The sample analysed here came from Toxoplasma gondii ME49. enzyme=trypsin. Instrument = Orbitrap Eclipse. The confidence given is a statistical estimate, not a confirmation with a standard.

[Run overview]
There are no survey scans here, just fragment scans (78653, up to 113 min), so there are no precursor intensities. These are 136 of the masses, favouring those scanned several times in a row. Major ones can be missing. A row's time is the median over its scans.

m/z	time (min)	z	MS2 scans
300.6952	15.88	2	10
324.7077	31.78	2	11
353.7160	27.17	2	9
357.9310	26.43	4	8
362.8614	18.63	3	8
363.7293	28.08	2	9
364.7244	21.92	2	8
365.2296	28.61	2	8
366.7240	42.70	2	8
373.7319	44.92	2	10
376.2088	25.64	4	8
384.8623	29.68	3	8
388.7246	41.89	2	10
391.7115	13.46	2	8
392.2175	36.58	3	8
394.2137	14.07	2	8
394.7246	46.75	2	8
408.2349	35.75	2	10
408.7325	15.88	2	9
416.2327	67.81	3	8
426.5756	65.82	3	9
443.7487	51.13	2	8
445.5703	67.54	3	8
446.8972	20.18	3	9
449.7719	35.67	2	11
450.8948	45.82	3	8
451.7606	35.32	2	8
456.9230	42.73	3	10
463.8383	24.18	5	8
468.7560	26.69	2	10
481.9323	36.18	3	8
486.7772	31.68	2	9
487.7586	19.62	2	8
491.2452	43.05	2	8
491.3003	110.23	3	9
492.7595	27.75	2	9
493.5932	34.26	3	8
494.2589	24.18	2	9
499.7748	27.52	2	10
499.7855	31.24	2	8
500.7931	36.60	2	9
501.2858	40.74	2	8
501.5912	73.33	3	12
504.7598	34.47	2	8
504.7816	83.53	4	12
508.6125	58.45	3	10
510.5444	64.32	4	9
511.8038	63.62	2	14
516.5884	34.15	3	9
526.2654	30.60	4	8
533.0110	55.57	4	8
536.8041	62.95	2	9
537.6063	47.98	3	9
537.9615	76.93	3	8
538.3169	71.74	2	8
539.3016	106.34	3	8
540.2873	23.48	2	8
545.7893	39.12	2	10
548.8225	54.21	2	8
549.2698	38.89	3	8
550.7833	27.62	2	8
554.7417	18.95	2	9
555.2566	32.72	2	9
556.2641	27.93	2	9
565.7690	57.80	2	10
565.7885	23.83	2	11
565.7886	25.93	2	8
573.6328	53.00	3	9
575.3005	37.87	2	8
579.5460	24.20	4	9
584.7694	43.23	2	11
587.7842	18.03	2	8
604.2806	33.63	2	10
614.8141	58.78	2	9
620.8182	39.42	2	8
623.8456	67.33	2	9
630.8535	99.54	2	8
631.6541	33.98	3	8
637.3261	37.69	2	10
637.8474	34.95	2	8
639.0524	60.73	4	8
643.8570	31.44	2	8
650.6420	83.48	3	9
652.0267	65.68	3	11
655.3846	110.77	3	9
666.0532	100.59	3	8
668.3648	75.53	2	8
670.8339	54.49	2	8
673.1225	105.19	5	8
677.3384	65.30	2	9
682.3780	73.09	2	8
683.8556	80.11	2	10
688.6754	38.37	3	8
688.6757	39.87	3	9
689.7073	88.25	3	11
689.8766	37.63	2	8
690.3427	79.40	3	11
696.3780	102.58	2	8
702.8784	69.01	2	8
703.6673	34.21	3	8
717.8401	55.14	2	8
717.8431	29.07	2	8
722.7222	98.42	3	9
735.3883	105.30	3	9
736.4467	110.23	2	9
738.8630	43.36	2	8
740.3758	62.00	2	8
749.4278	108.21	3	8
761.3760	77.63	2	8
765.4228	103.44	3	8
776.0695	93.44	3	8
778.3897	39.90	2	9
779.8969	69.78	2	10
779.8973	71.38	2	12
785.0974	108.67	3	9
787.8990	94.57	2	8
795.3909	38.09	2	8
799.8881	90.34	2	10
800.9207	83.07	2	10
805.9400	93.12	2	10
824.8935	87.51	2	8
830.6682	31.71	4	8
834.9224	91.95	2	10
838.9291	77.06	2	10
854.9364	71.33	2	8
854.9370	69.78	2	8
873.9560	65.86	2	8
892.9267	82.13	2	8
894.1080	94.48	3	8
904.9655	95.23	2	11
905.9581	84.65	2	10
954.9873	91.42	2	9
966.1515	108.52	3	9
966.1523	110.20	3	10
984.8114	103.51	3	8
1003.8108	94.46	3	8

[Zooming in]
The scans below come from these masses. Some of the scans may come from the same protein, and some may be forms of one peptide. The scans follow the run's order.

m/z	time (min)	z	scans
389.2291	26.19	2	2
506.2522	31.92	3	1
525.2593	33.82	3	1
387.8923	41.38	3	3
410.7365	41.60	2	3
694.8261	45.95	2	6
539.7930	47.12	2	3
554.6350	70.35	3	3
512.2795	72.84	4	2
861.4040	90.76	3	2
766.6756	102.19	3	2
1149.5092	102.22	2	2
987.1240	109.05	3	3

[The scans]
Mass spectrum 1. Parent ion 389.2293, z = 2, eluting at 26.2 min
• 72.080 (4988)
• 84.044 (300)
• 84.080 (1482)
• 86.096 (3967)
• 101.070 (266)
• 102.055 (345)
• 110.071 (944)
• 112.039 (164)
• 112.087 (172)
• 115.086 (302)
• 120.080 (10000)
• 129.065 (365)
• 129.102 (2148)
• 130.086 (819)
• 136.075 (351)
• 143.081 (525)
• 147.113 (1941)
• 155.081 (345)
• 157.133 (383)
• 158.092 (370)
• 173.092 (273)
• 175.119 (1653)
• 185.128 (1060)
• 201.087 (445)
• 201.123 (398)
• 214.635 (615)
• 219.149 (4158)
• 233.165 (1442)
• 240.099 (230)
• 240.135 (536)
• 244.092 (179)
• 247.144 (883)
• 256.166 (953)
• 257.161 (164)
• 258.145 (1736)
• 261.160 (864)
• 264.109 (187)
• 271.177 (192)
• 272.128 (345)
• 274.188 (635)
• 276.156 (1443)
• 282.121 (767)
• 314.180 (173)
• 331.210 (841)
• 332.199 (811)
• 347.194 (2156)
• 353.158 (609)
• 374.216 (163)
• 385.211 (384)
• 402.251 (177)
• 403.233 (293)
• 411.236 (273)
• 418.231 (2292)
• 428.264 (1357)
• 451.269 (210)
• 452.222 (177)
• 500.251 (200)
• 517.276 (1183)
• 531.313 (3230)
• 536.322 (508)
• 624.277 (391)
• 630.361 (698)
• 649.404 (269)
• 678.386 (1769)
Top candidate: VFLAAEK
Estimated probability: 99%
From: Uncharacterized protein (TGME49_314080, A0A125YNQ9)
Peak annotations: y1 = 147.113; y2 = 276.156; y3 = 347.194; y4 = 418.231; y5 = 531.313; y6 = 678.386; b2 = 247.144; y1-H2O = 129.102; y1-NH3 = 130.086; y2-H2O = 258.145; a2 = 219.149; internal-AA-CO = 115.086; internal-AA = 143.081; internal-LA-CO = 157.133; internal-AE-CO = 173.092; internal-LA = 185.128; internal-AE = 201.087; internal-FL-CO = 233.165; internal-LAA = 256.166; internal-FL = 261.160; internal-FLA = 332.199; internal-LAAE = 385.211; internal-FLAA = 403.233; imm V = 72.080; imm E-H2O = 84.044; imm K-NH3 = 84.080; imm L/I = 86.096; imm E = 102.055; imm F = 120.080
Further peaks fit a co-eluting peptide: SGHAVGDIPGVR (3+, m/z 388.88): y1 = 175.119; y2 = 274.188; b3 = 282.121; y3 = 331.210; b4 = 353.158; y4 = 428.264; b7 = 624.277

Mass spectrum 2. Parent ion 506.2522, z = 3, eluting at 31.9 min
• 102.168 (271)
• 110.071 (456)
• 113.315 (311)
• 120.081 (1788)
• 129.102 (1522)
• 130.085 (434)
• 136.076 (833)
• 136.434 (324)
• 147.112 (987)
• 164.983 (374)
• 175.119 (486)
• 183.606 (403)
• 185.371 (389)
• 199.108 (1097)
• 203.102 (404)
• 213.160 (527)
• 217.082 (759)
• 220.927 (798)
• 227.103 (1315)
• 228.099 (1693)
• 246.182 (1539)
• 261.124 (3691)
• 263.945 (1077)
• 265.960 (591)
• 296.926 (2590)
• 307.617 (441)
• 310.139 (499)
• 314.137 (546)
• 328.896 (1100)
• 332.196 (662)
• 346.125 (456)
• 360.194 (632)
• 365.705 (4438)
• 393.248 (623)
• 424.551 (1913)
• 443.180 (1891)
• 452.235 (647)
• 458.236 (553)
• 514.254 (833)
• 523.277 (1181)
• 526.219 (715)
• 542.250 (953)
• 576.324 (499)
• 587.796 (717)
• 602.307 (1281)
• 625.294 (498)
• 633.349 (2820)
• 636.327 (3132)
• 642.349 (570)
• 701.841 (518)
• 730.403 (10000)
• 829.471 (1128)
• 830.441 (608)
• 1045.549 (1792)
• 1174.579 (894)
Top candidate: GSTPESEVPGSWRK
Estimated probability: 99%
From: Uncharacterized protein (TGME49_314080, A0A125YNQ9)
Peak annotations: y1 = 147.112; y4 = 576.324; y5 = 633.349; y6 = 730.403; y6 2+ = 365.705; y7 = 829.471; y9 = 1045.549; y9 2+ = 523.277; y10 = 1174.579; y10 2+ = 587.796; y11 2+ = 636.327; y11 3+ = 424.551; y12 3+ = 458.236; y1-H2O = 129.102; y1-NH3 = 130.085; b3-H2O = 228.099; internal-TP = 199.108; internal-ES = 217.082; internal-PE = 227.103; internal-PES = 314.137; internal-ESE = 346.125; internal-PESE = 443.180; internal-PESEV = 542.250

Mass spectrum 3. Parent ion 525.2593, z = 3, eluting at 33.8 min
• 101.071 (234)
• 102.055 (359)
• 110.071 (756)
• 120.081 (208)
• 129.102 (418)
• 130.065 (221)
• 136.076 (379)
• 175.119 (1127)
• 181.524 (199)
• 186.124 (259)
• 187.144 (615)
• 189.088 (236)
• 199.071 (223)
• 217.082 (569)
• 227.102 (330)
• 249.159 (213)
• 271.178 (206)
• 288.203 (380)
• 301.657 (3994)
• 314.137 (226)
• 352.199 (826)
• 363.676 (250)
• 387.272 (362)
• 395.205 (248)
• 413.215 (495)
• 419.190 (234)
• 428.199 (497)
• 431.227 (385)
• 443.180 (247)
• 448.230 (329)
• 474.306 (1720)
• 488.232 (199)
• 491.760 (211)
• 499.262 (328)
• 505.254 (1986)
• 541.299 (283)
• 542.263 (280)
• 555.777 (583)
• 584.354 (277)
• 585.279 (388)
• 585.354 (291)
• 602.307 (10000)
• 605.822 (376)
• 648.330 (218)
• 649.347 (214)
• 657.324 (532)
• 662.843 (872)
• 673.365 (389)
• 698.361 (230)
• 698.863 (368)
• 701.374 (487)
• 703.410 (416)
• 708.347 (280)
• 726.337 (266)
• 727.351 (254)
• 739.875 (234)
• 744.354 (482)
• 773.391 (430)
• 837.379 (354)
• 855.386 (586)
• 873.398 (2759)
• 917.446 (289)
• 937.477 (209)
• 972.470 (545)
Top candidate: GKGSTPESEVPGSWR
Estimated probability: 99%
From: Uncharacterized protein (TGME49_314080, A0A125YNQ9)
Peak annotations: y1 = 175.119; y3 = 448.230; y4 = 505.254; y5 = 602.307; y5 2+ = 301.657; y6 = 701.374; y8 = 917.446; b2 = 186.124; b5 = 431.227; b7 = 657.324; b8 = 744.354; b9 = 873.398; b10 = 972.470; y4-NH3 = 488.232; y5-NH3 = 585.279; b5-H2O = 413.215; b8-H2O = 726.337; b8-H2O 2+ = 363.676; b9-H2O = 855.386; b9-H2O 2+ = 428.199; internal-ST = 189.088; internal-ES-H2O = 199.071; internal-ES = 217.082; internal-PE = 227.102; internal-PES = 314.137; internal-PESE = 443.180; imm E = 102.055

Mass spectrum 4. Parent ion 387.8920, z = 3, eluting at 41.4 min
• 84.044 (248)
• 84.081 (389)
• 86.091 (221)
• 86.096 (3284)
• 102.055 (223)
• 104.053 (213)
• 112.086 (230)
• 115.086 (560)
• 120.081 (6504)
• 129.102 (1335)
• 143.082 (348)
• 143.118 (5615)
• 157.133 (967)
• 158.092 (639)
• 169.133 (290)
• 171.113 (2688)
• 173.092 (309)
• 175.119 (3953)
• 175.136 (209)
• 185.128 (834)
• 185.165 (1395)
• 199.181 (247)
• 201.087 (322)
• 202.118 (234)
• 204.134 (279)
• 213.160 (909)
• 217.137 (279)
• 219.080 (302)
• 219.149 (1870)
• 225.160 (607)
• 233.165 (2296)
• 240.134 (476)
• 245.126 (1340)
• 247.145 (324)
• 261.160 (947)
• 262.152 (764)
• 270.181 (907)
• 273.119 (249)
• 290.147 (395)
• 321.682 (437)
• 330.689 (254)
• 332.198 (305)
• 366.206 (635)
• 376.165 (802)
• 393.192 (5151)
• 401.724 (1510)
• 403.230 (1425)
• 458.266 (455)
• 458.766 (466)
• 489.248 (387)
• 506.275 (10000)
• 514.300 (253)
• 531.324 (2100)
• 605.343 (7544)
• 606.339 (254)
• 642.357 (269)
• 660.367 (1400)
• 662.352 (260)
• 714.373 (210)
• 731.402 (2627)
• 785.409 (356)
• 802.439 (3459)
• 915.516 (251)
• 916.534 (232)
Against scan 1, the neutral mass is about 384.21 Da heavier. Shared peaks include scan 1's b2. Shifted by that mass: scan 1's y1 to 531.324 (y4 here), y2 to 660.367 (y5 here), y3 to 731.402 (y6 here), y4 to 802.439 (y7 here), y5 to 915.516 (y8 here).
Top candidate: VFLAAEKLDR
Estimated probability: 99%
From: Uncharacterized protein (TGME49_314080, A0A125YNQ9)
Peak annotations: y1 = 175.119; y2 = 290.147; y3 = 403.230; y3 2+ = 202.118; y4 = 531.324; y5 = 660.367; y5 2+ = 330.689; y6 = 731.402; y6 2+ = 366.206; y7 = 802.439; y7 2+ = 401.724; y8 = 915.516; y8 2+ = 458.266; b2 = 247.145; y1-NH3 = 158.092; y2-NH3 = 273.119; y4-NH3 = 514.300; y5-H2O = 642.357; y5-H2O 2+ = 321.682; y6-NH3 = 714.373; y7-NH3 = 785.409; a2 = 219.149; internal-FLA = 332.198; imm E-H2O = 84.044; imm K-NH3 = 84.081; imm L/I = 86.096; imm E = 102.055; imm R-NH3 = 112.086; imm F = 120.081; y8 2+ iso1 = 458.766

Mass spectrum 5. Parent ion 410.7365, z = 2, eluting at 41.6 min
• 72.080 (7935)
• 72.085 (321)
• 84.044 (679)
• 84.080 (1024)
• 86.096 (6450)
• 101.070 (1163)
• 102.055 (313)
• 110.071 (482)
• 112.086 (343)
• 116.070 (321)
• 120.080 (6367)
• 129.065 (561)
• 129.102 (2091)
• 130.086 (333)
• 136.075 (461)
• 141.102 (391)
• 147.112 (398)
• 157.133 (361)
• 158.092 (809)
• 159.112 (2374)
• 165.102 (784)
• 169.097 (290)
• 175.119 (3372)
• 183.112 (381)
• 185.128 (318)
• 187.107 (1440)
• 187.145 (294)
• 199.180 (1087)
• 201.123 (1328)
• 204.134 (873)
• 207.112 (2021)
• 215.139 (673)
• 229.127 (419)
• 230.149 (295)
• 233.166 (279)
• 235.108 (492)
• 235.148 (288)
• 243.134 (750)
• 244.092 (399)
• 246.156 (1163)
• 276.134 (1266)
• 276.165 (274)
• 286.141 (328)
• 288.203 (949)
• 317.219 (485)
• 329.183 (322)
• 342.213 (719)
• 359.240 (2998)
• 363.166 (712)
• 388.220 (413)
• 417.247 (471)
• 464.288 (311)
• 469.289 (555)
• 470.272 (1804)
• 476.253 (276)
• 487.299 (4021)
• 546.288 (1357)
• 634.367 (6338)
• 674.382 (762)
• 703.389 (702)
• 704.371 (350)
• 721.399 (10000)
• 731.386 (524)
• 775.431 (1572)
Top candidate: VSFQLAR
Estimated probability: 99%
From: Uncharacterized protein (TGME49_314080, A0A125YNQ9)
Peak annotations: y1 = 175.119; y2 = 246.156; y3 = 359.240; y4 = 487.299; y5 = 634.367; y6 = 721.399; b2 = 187.107; y1-NH3 = 158.092; y2-NH3 = 229.127; y3-NH3 = 342.213; y4-H2O = 469.289; y4-NH3 = 470.272; y6-H2O = 703.389; y6-NH3 = 704.371; b2-H2O = 169.097; a2 = 159.112; internal-LA-CO = 157.133; internal-LA = 185.128; internal-SF-CO = 207.112; internal-SF = 235.108; internal-FQ = 276.134; internal-SFQ = 363.166; internal-SFQL = 476.253; imm V = 72.080; imm Q-NH3 = 84.044; imm L/I = 86.096; imm Q = 101.070; imm R-NH3 = 112.086; imm F = 120.080
Further peaks fit a co-eluting peptide: LLEVTKEELR (3+, m/z 410.57): y2 = 288.203; y3 = 417.247; y4 = 546.288; y5 = 674.382; y6 = 775.431

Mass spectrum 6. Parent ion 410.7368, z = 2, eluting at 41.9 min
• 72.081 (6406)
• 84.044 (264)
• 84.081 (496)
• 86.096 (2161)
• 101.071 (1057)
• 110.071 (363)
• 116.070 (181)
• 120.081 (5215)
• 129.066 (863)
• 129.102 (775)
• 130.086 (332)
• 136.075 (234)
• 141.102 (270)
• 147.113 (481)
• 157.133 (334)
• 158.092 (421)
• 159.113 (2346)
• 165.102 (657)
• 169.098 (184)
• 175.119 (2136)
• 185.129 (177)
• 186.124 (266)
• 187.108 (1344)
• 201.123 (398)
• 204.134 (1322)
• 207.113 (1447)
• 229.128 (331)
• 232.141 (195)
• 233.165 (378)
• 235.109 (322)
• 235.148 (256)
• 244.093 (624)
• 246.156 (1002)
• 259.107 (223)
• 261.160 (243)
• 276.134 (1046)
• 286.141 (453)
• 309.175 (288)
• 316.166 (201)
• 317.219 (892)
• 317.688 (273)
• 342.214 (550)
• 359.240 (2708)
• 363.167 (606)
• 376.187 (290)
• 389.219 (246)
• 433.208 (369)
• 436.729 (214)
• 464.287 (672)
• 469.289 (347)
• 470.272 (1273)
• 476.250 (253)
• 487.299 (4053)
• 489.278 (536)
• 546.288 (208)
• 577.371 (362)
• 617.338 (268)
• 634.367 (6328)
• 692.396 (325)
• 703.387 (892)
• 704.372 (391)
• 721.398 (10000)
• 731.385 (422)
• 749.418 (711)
The same precursor as scan 5 and at about the same time. Recurring here: that scan's b2, y1, y2, y3, y4, y5 and y6.
Top candidate: VSFQLAR
Estimated probability: 99%
From: Uncharacterized protein (TGME49_314080, A0A125YNQ9)
Peak annotations: y1 = 175.119; y2 = 246.156; y3 = 359.240; y4 = 487.299; y5 = 634.367; y5 2+ = 317.688; y6 = 721.398; b2 = 187.108; y1-NH3 = 158.092; y2-NH3 = 229.128; y3-NH3 = 342.214; y4-H2O = 469.289; y4-NH3 = 470.272; y5-NH3 = 617.338; y5-NH3 2+ = 309.175; y6-H2O = 703.387; y6-NH3 = 704.372; b2-H2O = 169.098; b3-H2O = 316.166; a2 = 159.113; internal-LA-CO = 157.133; internal-LA = 185.129; internal-SF-CO = 207.113; internal-SF = 235.109; internal-FQ = 276.134; internal-SFQ = 363.167; internal-FQL = 389.219; internal-SFQL = 476.250; imm V = 72.081; imm Q-NH3 = 84.044; imm L/I = 86.096; imm Q = 101.071; imm F = 120.081

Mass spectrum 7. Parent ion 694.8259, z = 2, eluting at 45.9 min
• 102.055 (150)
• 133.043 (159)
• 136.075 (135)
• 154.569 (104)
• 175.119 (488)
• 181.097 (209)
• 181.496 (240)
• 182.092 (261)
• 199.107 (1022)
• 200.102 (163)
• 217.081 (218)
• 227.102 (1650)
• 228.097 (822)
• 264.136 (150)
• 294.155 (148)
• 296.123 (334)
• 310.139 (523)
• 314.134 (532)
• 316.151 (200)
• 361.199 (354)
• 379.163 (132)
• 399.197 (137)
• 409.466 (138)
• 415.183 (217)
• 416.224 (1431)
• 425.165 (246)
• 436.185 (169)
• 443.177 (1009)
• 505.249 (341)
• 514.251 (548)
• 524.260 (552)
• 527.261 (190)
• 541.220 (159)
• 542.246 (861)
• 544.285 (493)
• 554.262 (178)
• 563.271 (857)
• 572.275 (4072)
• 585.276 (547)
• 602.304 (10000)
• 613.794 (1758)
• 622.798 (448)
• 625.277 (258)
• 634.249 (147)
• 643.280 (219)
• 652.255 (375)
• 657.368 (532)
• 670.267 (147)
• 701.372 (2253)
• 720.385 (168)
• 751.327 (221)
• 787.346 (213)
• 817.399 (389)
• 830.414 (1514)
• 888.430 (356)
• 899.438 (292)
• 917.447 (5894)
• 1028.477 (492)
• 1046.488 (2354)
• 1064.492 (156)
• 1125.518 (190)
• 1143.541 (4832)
Compared with scan 2, this peptide measures about 128.10 Da lighter. Moved by the same mass: that scan's y5 to 505.249 (y4 here), y6 to 602.304 (y5 here), y7 to 701.372 (y6 here), y9 to 917.447 (y8 here), y10 to 1046.488 (y9 here).
Top candidate: GSTPESEVPGSWR
Estimated probability: 99%
From: Uncharacterized protein (TGME49_314080, A0A125YNQ9)
Peak annotations: y1 = 175.119; y2 = 361.199; y4 = 505.249; y5 = 602.304; y6 = 701.372; y7 = 830.414; y8 = 917.447; y9 = 1046.488; y10 = 1143.541; y10 2+ = 572.275; y11 2+ = 622.798; b8 = 787.346; y5-NH3 = 585.276; y8-H2O = 899.438; y9-H2O = 1028.477; y10-H2O 2+ = 563.271; y11-H2O 2+ = 613.794; b3-H2O = 228.097; b6-H2O = 541.220; b7-H2O = 670.267; internal-TP-H2O = 181.097; internal-TP = 199.107; internal-ES = 217.081; internal-PE = 227.102; internal-PES-H2O = 296.123; internal-PES = 314.134; internal-SEV = 316.151; internal-STPE = 415.183; internal-PESE = 443.177; internal-PESEV = 542.246; imm E = 102.055

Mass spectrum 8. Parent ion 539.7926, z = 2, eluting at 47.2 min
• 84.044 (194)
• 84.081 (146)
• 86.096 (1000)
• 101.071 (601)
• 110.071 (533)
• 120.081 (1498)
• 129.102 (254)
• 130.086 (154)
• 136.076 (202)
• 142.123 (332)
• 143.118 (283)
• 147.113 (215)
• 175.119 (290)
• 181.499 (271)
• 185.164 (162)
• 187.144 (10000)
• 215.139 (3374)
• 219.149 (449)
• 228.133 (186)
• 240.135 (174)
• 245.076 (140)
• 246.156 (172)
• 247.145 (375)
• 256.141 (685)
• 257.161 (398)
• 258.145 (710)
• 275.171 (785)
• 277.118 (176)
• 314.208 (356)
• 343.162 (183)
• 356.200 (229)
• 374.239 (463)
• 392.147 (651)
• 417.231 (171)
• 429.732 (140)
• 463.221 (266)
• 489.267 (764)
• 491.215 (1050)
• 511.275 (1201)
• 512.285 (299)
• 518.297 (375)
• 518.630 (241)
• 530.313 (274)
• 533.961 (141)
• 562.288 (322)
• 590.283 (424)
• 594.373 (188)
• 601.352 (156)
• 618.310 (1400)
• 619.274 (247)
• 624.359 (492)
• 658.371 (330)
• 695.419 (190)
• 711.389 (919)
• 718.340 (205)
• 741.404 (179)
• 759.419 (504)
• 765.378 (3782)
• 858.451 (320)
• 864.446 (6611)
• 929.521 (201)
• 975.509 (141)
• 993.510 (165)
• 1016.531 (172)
Top candidate: TIVFEDVQK
Estimated probability: 99%
From: Uncharacterized protein (TGME49_314080, A0A125YNQ9)
Peak annotations: y1 = 147.113; y2 = 275.171; y3 = 374.239; y4 = 489.267; y5 = 618.310; y6 = 765.378; y7 = 864.446; b2 = 215.139; b3 = 314.208; y1-H2O = 129.102; y1-NH3 = 130.086; y2-H2O = 257.161; y2-NH3 = 258.145; a2 = 187.144; internal-VF-CO = 219.149; internal-VQ = 228.133; internal-ED = 245.076; internal-VF = 247.145; internal-FE = 277.118; internal-DVQ = 343.162; internal-FED = 392.147; internal-VFED = 491.215; imm E-H2O = 84.044; imm K-NH3 = 84.081; imm L/I = 86.096; imm Q = 101.071; imm F = 120.081
Further peaks fit a co-eluting peptide: RLM[+15.9949]LAGTFSLHQAR (3+, m/z 539.63): y1 = 175.119; y2 = 246.156; b3 = 417.231; y4 = 511.275; b4 = 530.313; b5 = 601.352; y5 = 624.359; b6 = 658.371; y6 = 711.389; b7 = 759.419; y9 = 1016.531

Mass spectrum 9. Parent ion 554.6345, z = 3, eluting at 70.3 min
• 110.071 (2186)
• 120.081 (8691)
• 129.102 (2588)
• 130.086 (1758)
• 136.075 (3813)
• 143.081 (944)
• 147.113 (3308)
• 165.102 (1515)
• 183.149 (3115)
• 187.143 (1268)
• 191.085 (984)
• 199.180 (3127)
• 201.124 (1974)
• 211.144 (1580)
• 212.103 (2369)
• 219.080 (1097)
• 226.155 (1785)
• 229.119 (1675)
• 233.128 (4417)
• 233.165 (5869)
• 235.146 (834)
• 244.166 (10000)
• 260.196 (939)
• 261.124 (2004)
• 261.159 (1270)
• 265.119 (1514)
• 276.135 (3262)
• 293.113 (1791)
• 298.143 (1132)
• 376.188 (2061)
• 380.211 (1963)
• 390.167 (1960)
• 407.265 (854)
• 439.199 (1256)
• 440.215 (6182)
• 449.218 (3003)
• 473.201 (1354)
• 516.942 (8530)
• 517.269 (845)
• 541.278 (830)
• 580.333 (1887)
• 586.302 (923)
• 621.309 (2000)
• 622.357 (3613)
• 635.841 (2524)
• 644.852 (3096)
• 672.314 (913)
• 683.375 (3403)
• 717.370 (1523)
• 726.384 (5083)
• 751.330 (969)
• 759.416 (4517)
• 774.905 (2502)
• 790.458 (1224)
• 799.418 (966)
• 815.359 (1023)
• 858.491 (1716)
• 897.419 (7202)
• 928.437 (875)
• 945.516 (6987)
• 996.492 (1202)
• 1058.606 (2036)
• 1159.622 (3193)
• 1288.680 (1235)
Top candidate: LPYETISVHSQFLK
Estimated probability: 99%
From: Uncharacterized protein (TGME49_314080, A0A125YNQ9)
Peak annotations: y1 = 147.113; y2 = 260.196; y3 = 407.265; y5 = 622.357; y6 = 759.416; y6 2+ = 380.211; y7 = 858.491; y8 = 945.516; y9 = 1058.606; y10 2+ = 580.333; y11 = 1288.680; y11 2+ = 644.852; y12 2+ = 726.384; y13 2+ = 774.905; y13 3+ = 516.942; b2 = 211.144; b6 = 717.370; y1-H2O = 129.102; y1-NH3 = 130.086; y11-H2O 2+ = 635.841; a2 = 183.149; internal-PYE = 390.167; imm H = 110.071; imm F = 120.081; imm Y = 136.075

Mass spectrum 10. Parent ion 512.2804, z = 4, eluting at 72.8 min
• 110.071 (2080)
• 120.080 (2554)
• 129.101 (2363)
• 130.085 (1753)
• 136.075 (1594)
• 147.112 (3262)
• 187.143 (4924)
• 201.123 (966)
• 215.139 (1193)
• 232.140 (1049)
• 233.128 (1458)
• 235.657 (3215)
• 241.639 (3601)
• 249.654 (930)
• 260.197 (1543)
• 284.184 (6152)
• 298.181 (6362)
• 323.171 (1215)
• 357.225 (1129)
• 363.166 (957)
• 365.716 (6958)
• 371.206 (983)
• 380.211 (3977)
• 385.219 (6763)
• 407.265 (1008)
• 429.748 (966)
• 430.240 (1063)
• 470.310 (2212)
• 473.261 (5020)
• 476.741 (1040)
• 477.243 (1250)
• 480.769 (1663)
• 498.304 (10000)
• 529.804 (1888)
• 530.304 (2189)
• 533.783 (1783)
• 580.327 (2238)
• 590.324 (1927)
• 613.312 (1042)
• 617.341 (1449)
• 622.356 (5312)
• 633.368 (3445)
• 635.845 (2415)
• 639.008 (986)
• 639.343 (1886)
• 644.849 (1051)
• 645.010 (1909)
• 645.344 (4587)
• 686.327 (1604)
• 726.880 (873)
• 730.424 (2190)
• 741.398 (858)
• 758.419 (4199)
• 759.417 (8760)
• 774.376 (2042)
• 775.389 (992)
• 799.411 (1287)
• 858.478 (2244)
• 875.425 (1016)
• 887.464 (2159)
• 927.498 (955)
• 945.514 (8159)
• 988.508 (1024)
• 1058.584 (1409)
Against scan 9, this peptide measures about 384.21 Da heavier. Shared peaks include scan 9's y3, y5, y6, y6 2+, y7, y8, y10 2+ and y11 2+. Shifted by that mass, divided by the ion's charge: that scan's y13 3+ to 645.010 (y16 3+ here).
Top candidate: LDRLPYETISVHSQFLK
Estimated probability: 99%
From: Uncharacterized protein (TGME49_314080, A0A125YNQ9)
Peak annotations: y1 = 147.112; y2 = 260.197; y3 = 407.265; y5 = 622.356; y6 = 759.417; y6 2+ = 380.211; y7 = 858.478; y7 2+ = 429.748; y8 = 945.514; y8 2+ = 473.261; y9 2+ = 529.804; y10 2+ = 580.327; y11 2+ = 644.849; y16 3+ = 645.010; b3 = 385.219; b4 = 498.304; b4 2+ = 249.654; b5 2+ = 298.181; b6 = 758.419; b7 = 887.464; b8 = 988.508; y1-H2O = 129.101; y1-NH3 = 130.085; y8-H2O = 927.498; b6-NH3 = 741.398; a2 = 201.123; a3 = 357.225; a4 = 470.310; a6 = 730.424; internal-TI-CO = 187.143; internal-TI = 215.139; internal-SQF = 363.166; internal-RLPY = 530.304; imm H = 110.071; imm F = 120.080; imm Y = 136.075

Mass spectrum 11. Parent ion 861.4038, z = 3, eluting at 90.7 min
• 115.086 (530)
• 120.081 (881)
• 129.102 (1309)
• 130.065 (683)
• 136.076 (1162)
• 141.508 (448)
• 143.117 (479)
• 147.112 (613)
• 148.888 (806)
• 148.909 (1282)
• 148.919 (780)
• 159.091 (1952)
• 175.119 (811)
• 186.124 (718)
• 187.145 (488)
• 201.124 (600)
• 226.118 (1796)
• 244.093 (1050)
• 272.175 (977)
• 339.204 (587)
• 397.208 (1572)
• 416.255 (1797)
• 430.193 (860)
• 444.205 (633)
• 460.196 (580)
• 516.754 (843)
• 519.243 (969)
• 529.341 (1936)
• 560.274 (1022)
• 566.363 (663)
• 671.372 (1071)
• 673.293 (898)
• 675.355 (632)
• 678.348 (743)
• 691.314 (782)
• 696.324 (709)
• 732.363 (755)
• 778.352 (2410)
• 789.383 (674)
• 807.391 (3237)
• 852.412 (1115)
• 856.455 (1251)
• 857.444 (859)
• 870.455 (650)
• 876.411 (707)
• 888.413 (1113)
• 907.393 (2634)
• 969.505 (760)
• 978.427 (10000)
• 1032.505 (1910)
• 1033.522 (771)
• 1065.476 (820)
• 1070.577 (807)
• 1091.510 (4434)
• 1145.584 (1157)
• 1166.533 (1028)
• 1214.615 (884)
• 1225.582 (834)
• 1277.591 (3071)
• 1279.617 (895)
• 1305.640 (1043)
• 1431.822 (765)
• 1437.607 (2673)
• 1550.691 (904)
Top candidate: VGKEYTEPQLC[+57.0215]WIAESMYSYK
Estimated probability: 99%
From: Uncharacterized protein (TGME49_314080, A0A125YNQ9)
Peak annotations: y1 = 147.112; y3 = 397.208; y4 = 560.274; y5 = 691.314; y6 = 778.352; y7 = 907.393; y8 = 978.427; y9 = 1091.510; y10 = 1277.591; y11 = 1437.607; y12 = 1550.691; y14 2+ = 888.413; b6 = 678.348; b7 = 807.391; b9 = 1032.505; b9 2+ = 516.754; b10 = 1145.584; b11 = 1305.640; y5-H2O = 673.293; b7-H2O = 789.383; b8-NH3 2+ = 444.205; a2 = 129.102; internal-GK = 186.124; internal-PQ = 226.118; internal-PQL = 339.204; imm Y = 136.076; imm W = 159.091

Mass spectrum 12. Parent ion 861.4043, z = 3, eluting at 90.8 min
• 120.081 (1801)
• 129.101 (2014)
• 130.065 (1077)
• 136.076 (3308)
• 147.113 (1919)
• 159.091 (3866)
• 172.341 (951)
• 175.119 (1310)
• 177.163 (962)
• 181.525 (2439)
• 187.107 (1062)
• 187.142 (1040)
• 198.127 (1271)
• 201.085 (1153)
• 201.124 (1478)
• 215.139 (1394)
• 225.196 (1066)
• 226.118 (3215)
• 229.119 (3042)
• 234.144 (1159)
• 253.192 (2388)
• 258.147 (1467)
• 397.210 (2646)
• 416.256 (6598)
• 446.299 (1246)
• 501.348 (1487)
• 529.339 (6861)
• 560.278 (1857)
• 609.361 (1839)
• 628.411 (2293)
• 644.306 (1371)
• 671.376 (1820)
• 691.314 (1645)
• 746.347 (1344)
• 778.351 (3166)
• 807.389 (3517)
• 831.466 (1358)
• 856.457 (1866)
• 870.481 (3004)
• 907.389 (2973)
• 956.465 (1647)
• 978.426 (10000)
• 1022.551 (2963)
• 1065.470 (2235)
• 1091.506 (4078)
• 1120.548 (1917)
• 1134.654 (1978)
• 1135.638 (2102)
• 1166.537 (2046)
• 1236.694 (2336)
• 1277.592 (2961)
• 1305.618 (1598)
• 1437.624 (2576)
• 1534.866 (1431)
Same precursor as scan 11 and at about the same time. Shared peaks include scan 11's y4, y5, y6, y7, y8, y9, y10 and y11.
Top candidate: VGKEYTEPQLC[+57.0215]WIAESMYSYK
Estimated probability: 99%
From: Uncharacterized protein (TGME49_314080, A0A125YNQ9)
Peak annotations: y1 = 147.113; y3 = 397.210; y4 = 560.278; y5 = 691.314; y6 = 778.351; y7 = 907.389; y8 = 978.426; y9 = 1091.506; y10 = 1277.592; y11 = 1437.624; b7 = 807.389; b11 = 1305.618; b12 2+ = 746.347; b11-H2O 2+ = 644.306; a2 = 129.101; internal-PQ = 226.118; internal-KE = 258.147; imm Y = 136.076; imm W = 159.091

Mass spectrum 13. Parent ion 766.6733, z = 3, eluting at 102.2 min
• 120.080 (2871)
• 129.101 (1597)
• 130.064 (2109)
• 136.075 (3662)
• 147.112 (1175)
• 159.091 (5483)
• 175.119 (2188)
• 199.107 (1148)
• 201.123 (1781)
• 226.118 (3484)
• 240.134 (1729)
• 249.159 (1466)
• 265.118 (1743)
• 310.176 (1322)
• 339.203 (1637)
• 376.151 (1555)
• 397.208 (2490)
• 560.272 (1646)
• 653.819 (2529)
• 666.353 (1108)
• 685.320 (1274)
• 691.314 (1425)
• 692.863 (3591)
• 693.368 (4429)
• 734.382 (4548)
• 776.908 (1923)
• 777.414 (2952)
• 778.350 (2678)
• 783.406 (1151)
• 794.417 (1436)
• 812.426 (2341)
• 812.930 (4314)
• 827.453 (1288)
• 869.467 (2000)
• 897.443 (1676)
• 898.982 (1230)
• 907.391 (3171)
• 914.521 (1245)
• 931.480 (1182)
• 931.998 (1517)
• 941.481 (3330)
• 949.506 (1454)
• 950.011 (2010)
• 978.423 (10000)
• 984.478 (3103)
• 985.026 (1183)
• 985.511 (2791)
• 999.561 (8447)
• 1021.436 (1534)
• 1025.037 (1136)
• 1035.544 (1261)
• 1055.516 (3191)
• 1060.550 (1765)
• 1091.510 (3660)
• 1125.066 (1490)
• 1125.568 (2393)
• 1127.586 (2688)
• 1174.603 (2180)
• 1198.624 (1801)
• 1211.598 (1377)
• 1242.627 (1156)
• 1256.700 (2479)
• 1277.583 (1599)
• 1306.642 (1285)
Relative to scan 11, this peptide measures about 284.19 Da lighter. The peaks in common include that scan's y3, y4, y5, y6, y7, y8, y9 and y10. Moved by the same mass: that scan's b11 to 1021.436 (b8 here).
Top candidate: EYTEPQLC[+57.0215]WIAESMYSYK
Estimated probability: 99%
From: Uncharacterized protein (TGME49_314080, A0A125YNQ9)
Peak annotations: y1 = 147.112; y2 = 310.176; y3 = 397.208; y3 2+ = 199.107; y4 = 560.272; y5 = 691.314; y6 = 778.350; y7 = 907.391; y8 = 978.423; y9 = 1091.510; y10 = 1277.583; b8 = 1021.436; y1-H2O = 129.101; b3-H2O = 376.151; a2 = 265.118; internal-PQL = 339.203; imm Y = 136.075; imm W = 159.091

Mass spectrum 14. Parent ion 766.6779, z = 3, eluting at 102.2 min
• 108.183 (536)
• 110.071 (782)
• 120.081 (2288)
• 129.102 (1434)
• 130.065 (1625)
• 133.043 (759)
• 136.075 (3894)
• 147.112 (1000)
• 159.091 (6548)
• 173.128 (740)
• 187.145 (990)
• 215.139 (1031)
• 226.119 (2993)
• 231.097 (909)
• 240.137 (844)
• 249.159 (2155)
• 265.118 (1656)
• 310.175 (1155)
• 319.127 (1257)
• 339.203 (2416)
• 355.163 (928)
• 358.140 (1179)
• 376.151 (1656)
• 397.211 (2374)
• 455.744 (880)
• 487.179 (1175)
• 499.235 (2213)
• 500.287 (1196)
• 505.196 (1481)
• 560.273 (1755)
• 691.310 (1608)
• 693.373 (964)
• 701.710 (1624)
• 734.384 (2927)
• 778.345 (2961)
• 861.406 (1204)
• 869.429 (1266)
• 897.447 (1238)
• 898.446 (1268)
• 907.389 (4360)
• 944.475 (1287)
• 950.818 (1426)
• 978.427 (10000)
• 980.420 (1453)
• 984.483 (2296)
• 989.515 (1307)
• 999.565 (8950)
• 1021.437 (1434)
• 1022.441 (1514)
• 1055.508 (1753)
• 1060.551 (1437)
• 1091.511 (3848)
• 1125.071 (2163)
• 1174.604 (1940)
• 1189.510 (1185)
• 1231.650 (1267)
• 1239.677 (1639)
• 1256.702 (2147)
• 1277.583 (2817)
Same precursor as scan 13 and at about the same time. The peaks in common include that scan's y3, y4, y5, y6, y7, y8, y9 and y10.
Top candidate: EYTEPQLC[+57.0215]WIAESMYSYK
Estimated probability: 99%
From: Uncharacterized protein (TGME49_314080, A0A125YNQ9)
Peak annotations: y1 = 147.112; y2 = 310.175; y3 = 397.211; y4 = 560.273; y5 = 691.310; y6 = 778.345; y7 = 907.389; y8 = 978.427; y9 = 1091.511; y10 = 1277.583; b7 = 861.406; b8 = 1021.437; y1-H2O = 129.102; b3-H2O = 376.151; b4-H2O = 505.196; b9-H2O = 1189.510; a2 = 265.118; internal-PQ = 226.119; internal-TE = 231.097; internal-PQL = 339.203; internal-EPQ = 355.163; internal-PQLC[+57.0215] = 499.235; imm C(cam) = 133.043; imm Y = 136.075; imm W = 159.091; b8 iso1 = 1022.441

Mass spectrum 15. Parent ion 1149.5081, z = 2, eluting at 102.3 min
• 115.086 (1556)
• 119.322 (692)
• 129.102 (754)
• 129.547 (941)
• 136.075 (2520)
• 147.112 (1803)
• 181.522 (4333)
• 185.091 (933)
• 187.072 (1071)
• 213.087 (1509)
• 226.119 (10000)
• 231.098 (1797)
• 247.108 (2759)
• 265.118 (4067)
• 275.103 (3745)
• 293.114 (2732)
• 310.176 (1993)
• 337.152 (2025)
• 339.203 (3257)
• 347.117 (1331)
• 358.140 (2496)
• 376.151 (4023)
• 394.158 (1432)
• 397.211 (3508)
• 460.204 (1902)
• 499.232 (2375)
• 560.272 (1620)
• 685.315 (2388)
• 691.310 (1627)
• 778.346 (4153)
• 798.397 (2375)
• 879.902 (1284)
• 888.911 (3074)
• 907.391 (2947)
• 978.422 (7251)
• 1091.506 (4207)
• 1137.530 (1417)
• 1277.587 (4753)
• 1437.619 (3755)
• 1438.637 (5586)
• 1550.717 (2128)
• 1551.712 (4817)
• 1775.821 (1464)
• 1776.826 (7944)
The same neutral mass as scan 13, at another charge and at about the same time. Shared peaks include that scan's y3, y4, y5, y6, y7, y8, y9 and y10.
Top candidate: EYTEPQLC[+57.0215]WIAESMYSYK
Estimated probability: 99%
From: Uncharacterized protein (TGME49_314080, A0A125YNQ9)
Peak annotations: y1 = 147.112; y2 = 310.176; y3 = 397.211; y4 = 560.272; y5 = 691.310; y6 = 778.346; y7 = 907.391; y8 = 978.422; y9 = 1091.506; y10 = 1277.587; y11 = 1437.619; y12 = 1550.717; y14 = 1775.821; b2 = 293.114; b3 = 394.158; y1-H2O = 129.102; y14-NH3 2+ = 879.902; b2-H2O = 275.103; b3-H2O = 376.151; a2 = 265.118; internal-TE-H2O = 213.087; internal-PQ = 226.119; internal-TE = 231.098; internal-PQL = 339.203; internal-C[+57.0215]W = 347.117; internal-LC[+57.0215]W = 460.204; internal-PQLC[+57.0215] = 499.232; internal-PQLC[+57.0215]W = 685.315; internal-PQLC[+57.0215]WI = 798.397; imm Y = 136.075

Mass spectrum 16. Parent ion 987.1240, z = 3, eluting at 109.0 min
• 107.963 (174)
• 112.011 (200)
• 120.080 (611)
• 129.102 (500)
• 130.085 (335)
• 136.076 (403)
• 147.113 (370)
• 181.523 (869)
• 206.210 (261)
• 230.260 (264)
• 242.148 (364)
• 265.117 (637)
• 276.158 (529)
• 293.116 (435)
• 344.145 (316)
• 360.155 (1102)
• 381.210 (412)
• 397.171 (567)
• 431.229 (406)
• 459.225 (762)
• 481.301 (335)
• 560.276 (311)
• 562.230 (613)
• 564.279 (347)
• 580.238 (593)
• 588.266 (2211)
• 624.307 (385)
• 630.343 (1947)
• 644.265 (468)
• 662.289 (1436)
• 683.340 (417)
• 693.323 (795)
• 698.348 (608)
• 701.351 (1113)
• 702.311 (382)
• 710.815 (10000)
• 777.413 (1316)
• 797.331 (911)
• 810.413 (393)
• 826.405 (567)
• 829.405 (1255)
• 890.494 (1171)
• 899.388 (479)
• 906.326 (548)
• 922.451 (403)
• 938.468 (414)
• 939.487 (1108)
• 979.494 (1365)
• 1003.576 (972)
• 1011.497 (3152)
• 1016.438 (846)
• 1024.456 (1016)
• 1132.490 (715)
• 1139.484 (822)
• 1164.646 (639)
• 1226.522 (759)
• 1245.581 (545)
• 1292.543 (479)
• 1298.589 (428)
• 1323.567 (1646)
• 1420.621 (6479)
Top candidate: EYFGTLPFDVELQPPSDGGIYNDEEK
Estimated probability: 90%
From: Uncharacterized protein (TGME49_314080, A0A125YNQ9)
Peak annotations: y1 = 147.113; y2 = 276.158; y6 = 797.331; y9 = 1024.456; y10 = 1139.484; y11 = 1226.522; y12 = 1323.567; y12 2+ = 662.289; y13 = 1420.621; y13 2+ = 710.815; b2 = 293.116; b11 = 1298.589; y1-H2O = 129.102; y1-NH3 = 130.085; b5-H2O = 580.238; b6-H2O = 693.323; a2 = 265.117; internal-LQ = 242.148; internal-DVE = 344.145; internal-PFD = 360.155; internal-PPSD = 397.171; internal-PFDV = 459.225; internal-PFDVE = 588.266; internal-PFDVEL = 701.351; imm F = 120.080; imm Y = 136.076
Further peaks fit a co-eluting peptide: AGGEGVNIQLPPNYGDM[+15.9949]DLILFPEGSLK (3+, m/z 987.50): y6 = 630.343; b8 = 698.348; y7 = 777.413; b9 = 826.405; y8 = 890.494; b10 = 939.487; y9 = 1003.576

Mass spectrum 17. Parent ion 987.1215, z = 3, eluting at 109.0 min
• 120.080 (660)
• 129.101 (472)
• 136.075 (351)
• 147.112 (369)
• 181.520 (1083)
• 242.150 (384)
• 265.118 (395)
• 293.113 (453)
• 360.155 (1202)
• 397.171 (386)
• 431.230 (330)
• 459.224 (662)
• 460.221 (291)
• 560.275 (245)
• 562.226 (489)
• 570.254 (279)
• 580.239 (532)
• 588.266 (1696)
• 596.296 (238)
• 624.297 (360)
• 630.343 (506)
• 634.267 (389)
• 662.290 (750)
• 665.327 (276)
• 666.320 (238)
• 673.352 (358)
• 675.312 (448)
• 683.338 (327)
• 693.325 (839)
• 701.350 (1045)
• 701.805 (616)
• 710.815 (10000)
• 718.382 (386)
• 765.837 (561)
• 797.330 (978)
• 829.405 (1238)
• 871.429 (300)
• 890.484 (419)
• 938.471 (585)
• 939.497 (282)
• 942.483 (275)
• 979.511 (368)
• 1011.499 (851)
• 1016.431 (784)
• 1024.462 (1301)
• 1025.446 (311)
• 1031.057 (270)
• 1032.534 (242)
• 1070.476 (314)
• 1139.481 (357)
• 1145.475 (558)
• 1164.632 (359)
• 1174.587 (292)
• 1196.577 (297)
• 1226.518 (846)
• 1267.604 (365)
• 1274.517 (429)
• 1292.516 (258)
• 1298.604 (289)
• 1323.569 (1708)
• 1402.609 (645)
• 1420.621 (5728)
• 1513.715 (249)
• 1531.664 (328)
Same precursor as scan 16 and at about the same time. The peaks in common include that scan's y6, y9, y10, y11, y12, y12 2+, y13 and y13 2+.
Top candidate: EYFGTLPFDVELQPPSDGGIYNDEEK
Estimated probability: 90%
From: Uncharacterized protein (TGME49_314080, A0A125YNQ9)
Peak annotations: y1 = 147.112; y5 = 634.267; y6 = 797.330; y9 = 1024.462; y10 = 1139.481; y10 2+ = 570.254; y11 = 1226.518; y12 = 1323.569; y12 2+ = 662.290; y13 = 1420.621; y13 2+ = 710.815; b2 = 293.113; b9 = 1070.476; b11 = 1298.604; y1-H2O = 129.101; y13-H2O = 1402.609; y13-H2O 2+ = 701.805; y14-NH3 = 1531.664; y14-H2O 2+ = 765.837; b5-H2O = 580.239; b6-H2O = 693.325; a2 = 265.118; internal-LQ = 242.150; internal-PFD = 360.155; internal-PPSD = 397.171; internal-PFDV = 459.224; internal-PFDVE = 588.266; internal-PFDVEL = 701.350; imm F = 120.080; imm Y = 136.075

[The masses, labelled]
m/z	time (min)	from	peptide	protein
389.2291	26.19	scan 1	VFLAAEK	Uncharacterized protein (A0A125YNQ9)
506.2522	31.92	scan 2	GSTPESEVPGSWRK	Uncharacterized protein (A0A125YNQ9)
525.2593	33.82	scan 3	GKGSTPESEVPGSWR	Uncharacterized protein (A0A125YNQ9)
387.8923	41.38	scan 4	VFLAAEKLDR	Uncharacterized protein (A0A125YNQ9)
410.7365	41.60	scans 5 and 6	VSFQLAR	Uncharacterized protein (A0A125YNQ9)
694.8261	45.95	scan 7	GSTPESEVPGSWR	Uncharacterized protein (A0A125YNQ9)
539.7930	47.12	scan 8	TIVFEDVQK	Uncharacterized protein (A0A125YNQ9)
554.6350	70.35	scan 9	LPYETISVHSQFLK	Uncharacterized protein (A0A125YNQ9)
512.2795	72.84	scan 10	LDRLPYETISVHSQFLK	Uncharacterized protein (A0A125YNQ9)
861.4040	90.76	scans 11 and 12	VGKEYTEPQLC[+57.0215]WIAESMYSYK	Uncharacterized protein (A0A125YNQ9)
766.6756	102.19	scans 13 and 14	EYTEPQLC[+57.0215]WIAESMYSYK	Uncharacterized protein (A0A125YNQ9)
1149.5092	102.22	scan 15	EYTEPQLC[+57.0215]WIAESMYSYK	Uncharacterized protein (A0A125YNQ9)
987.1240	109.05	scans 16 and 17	EYFGTLPFDVELQPPSDGGIYNDEEK	Uncharacterized protein (A0A125YNQ9)

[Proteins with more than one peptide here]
- Scans 1, 2, 3, 4, 5, 6, 7, 8, 9, 10, 11, 12, 13, 14, 15, 16 and 17: 12 peptides of Uncharacterized protein (TGME49_314080, A0A125YNQ9). These scans cover residues 38-53, 57-63, 68-88, 101-135 and 153-176 of its 179 residues.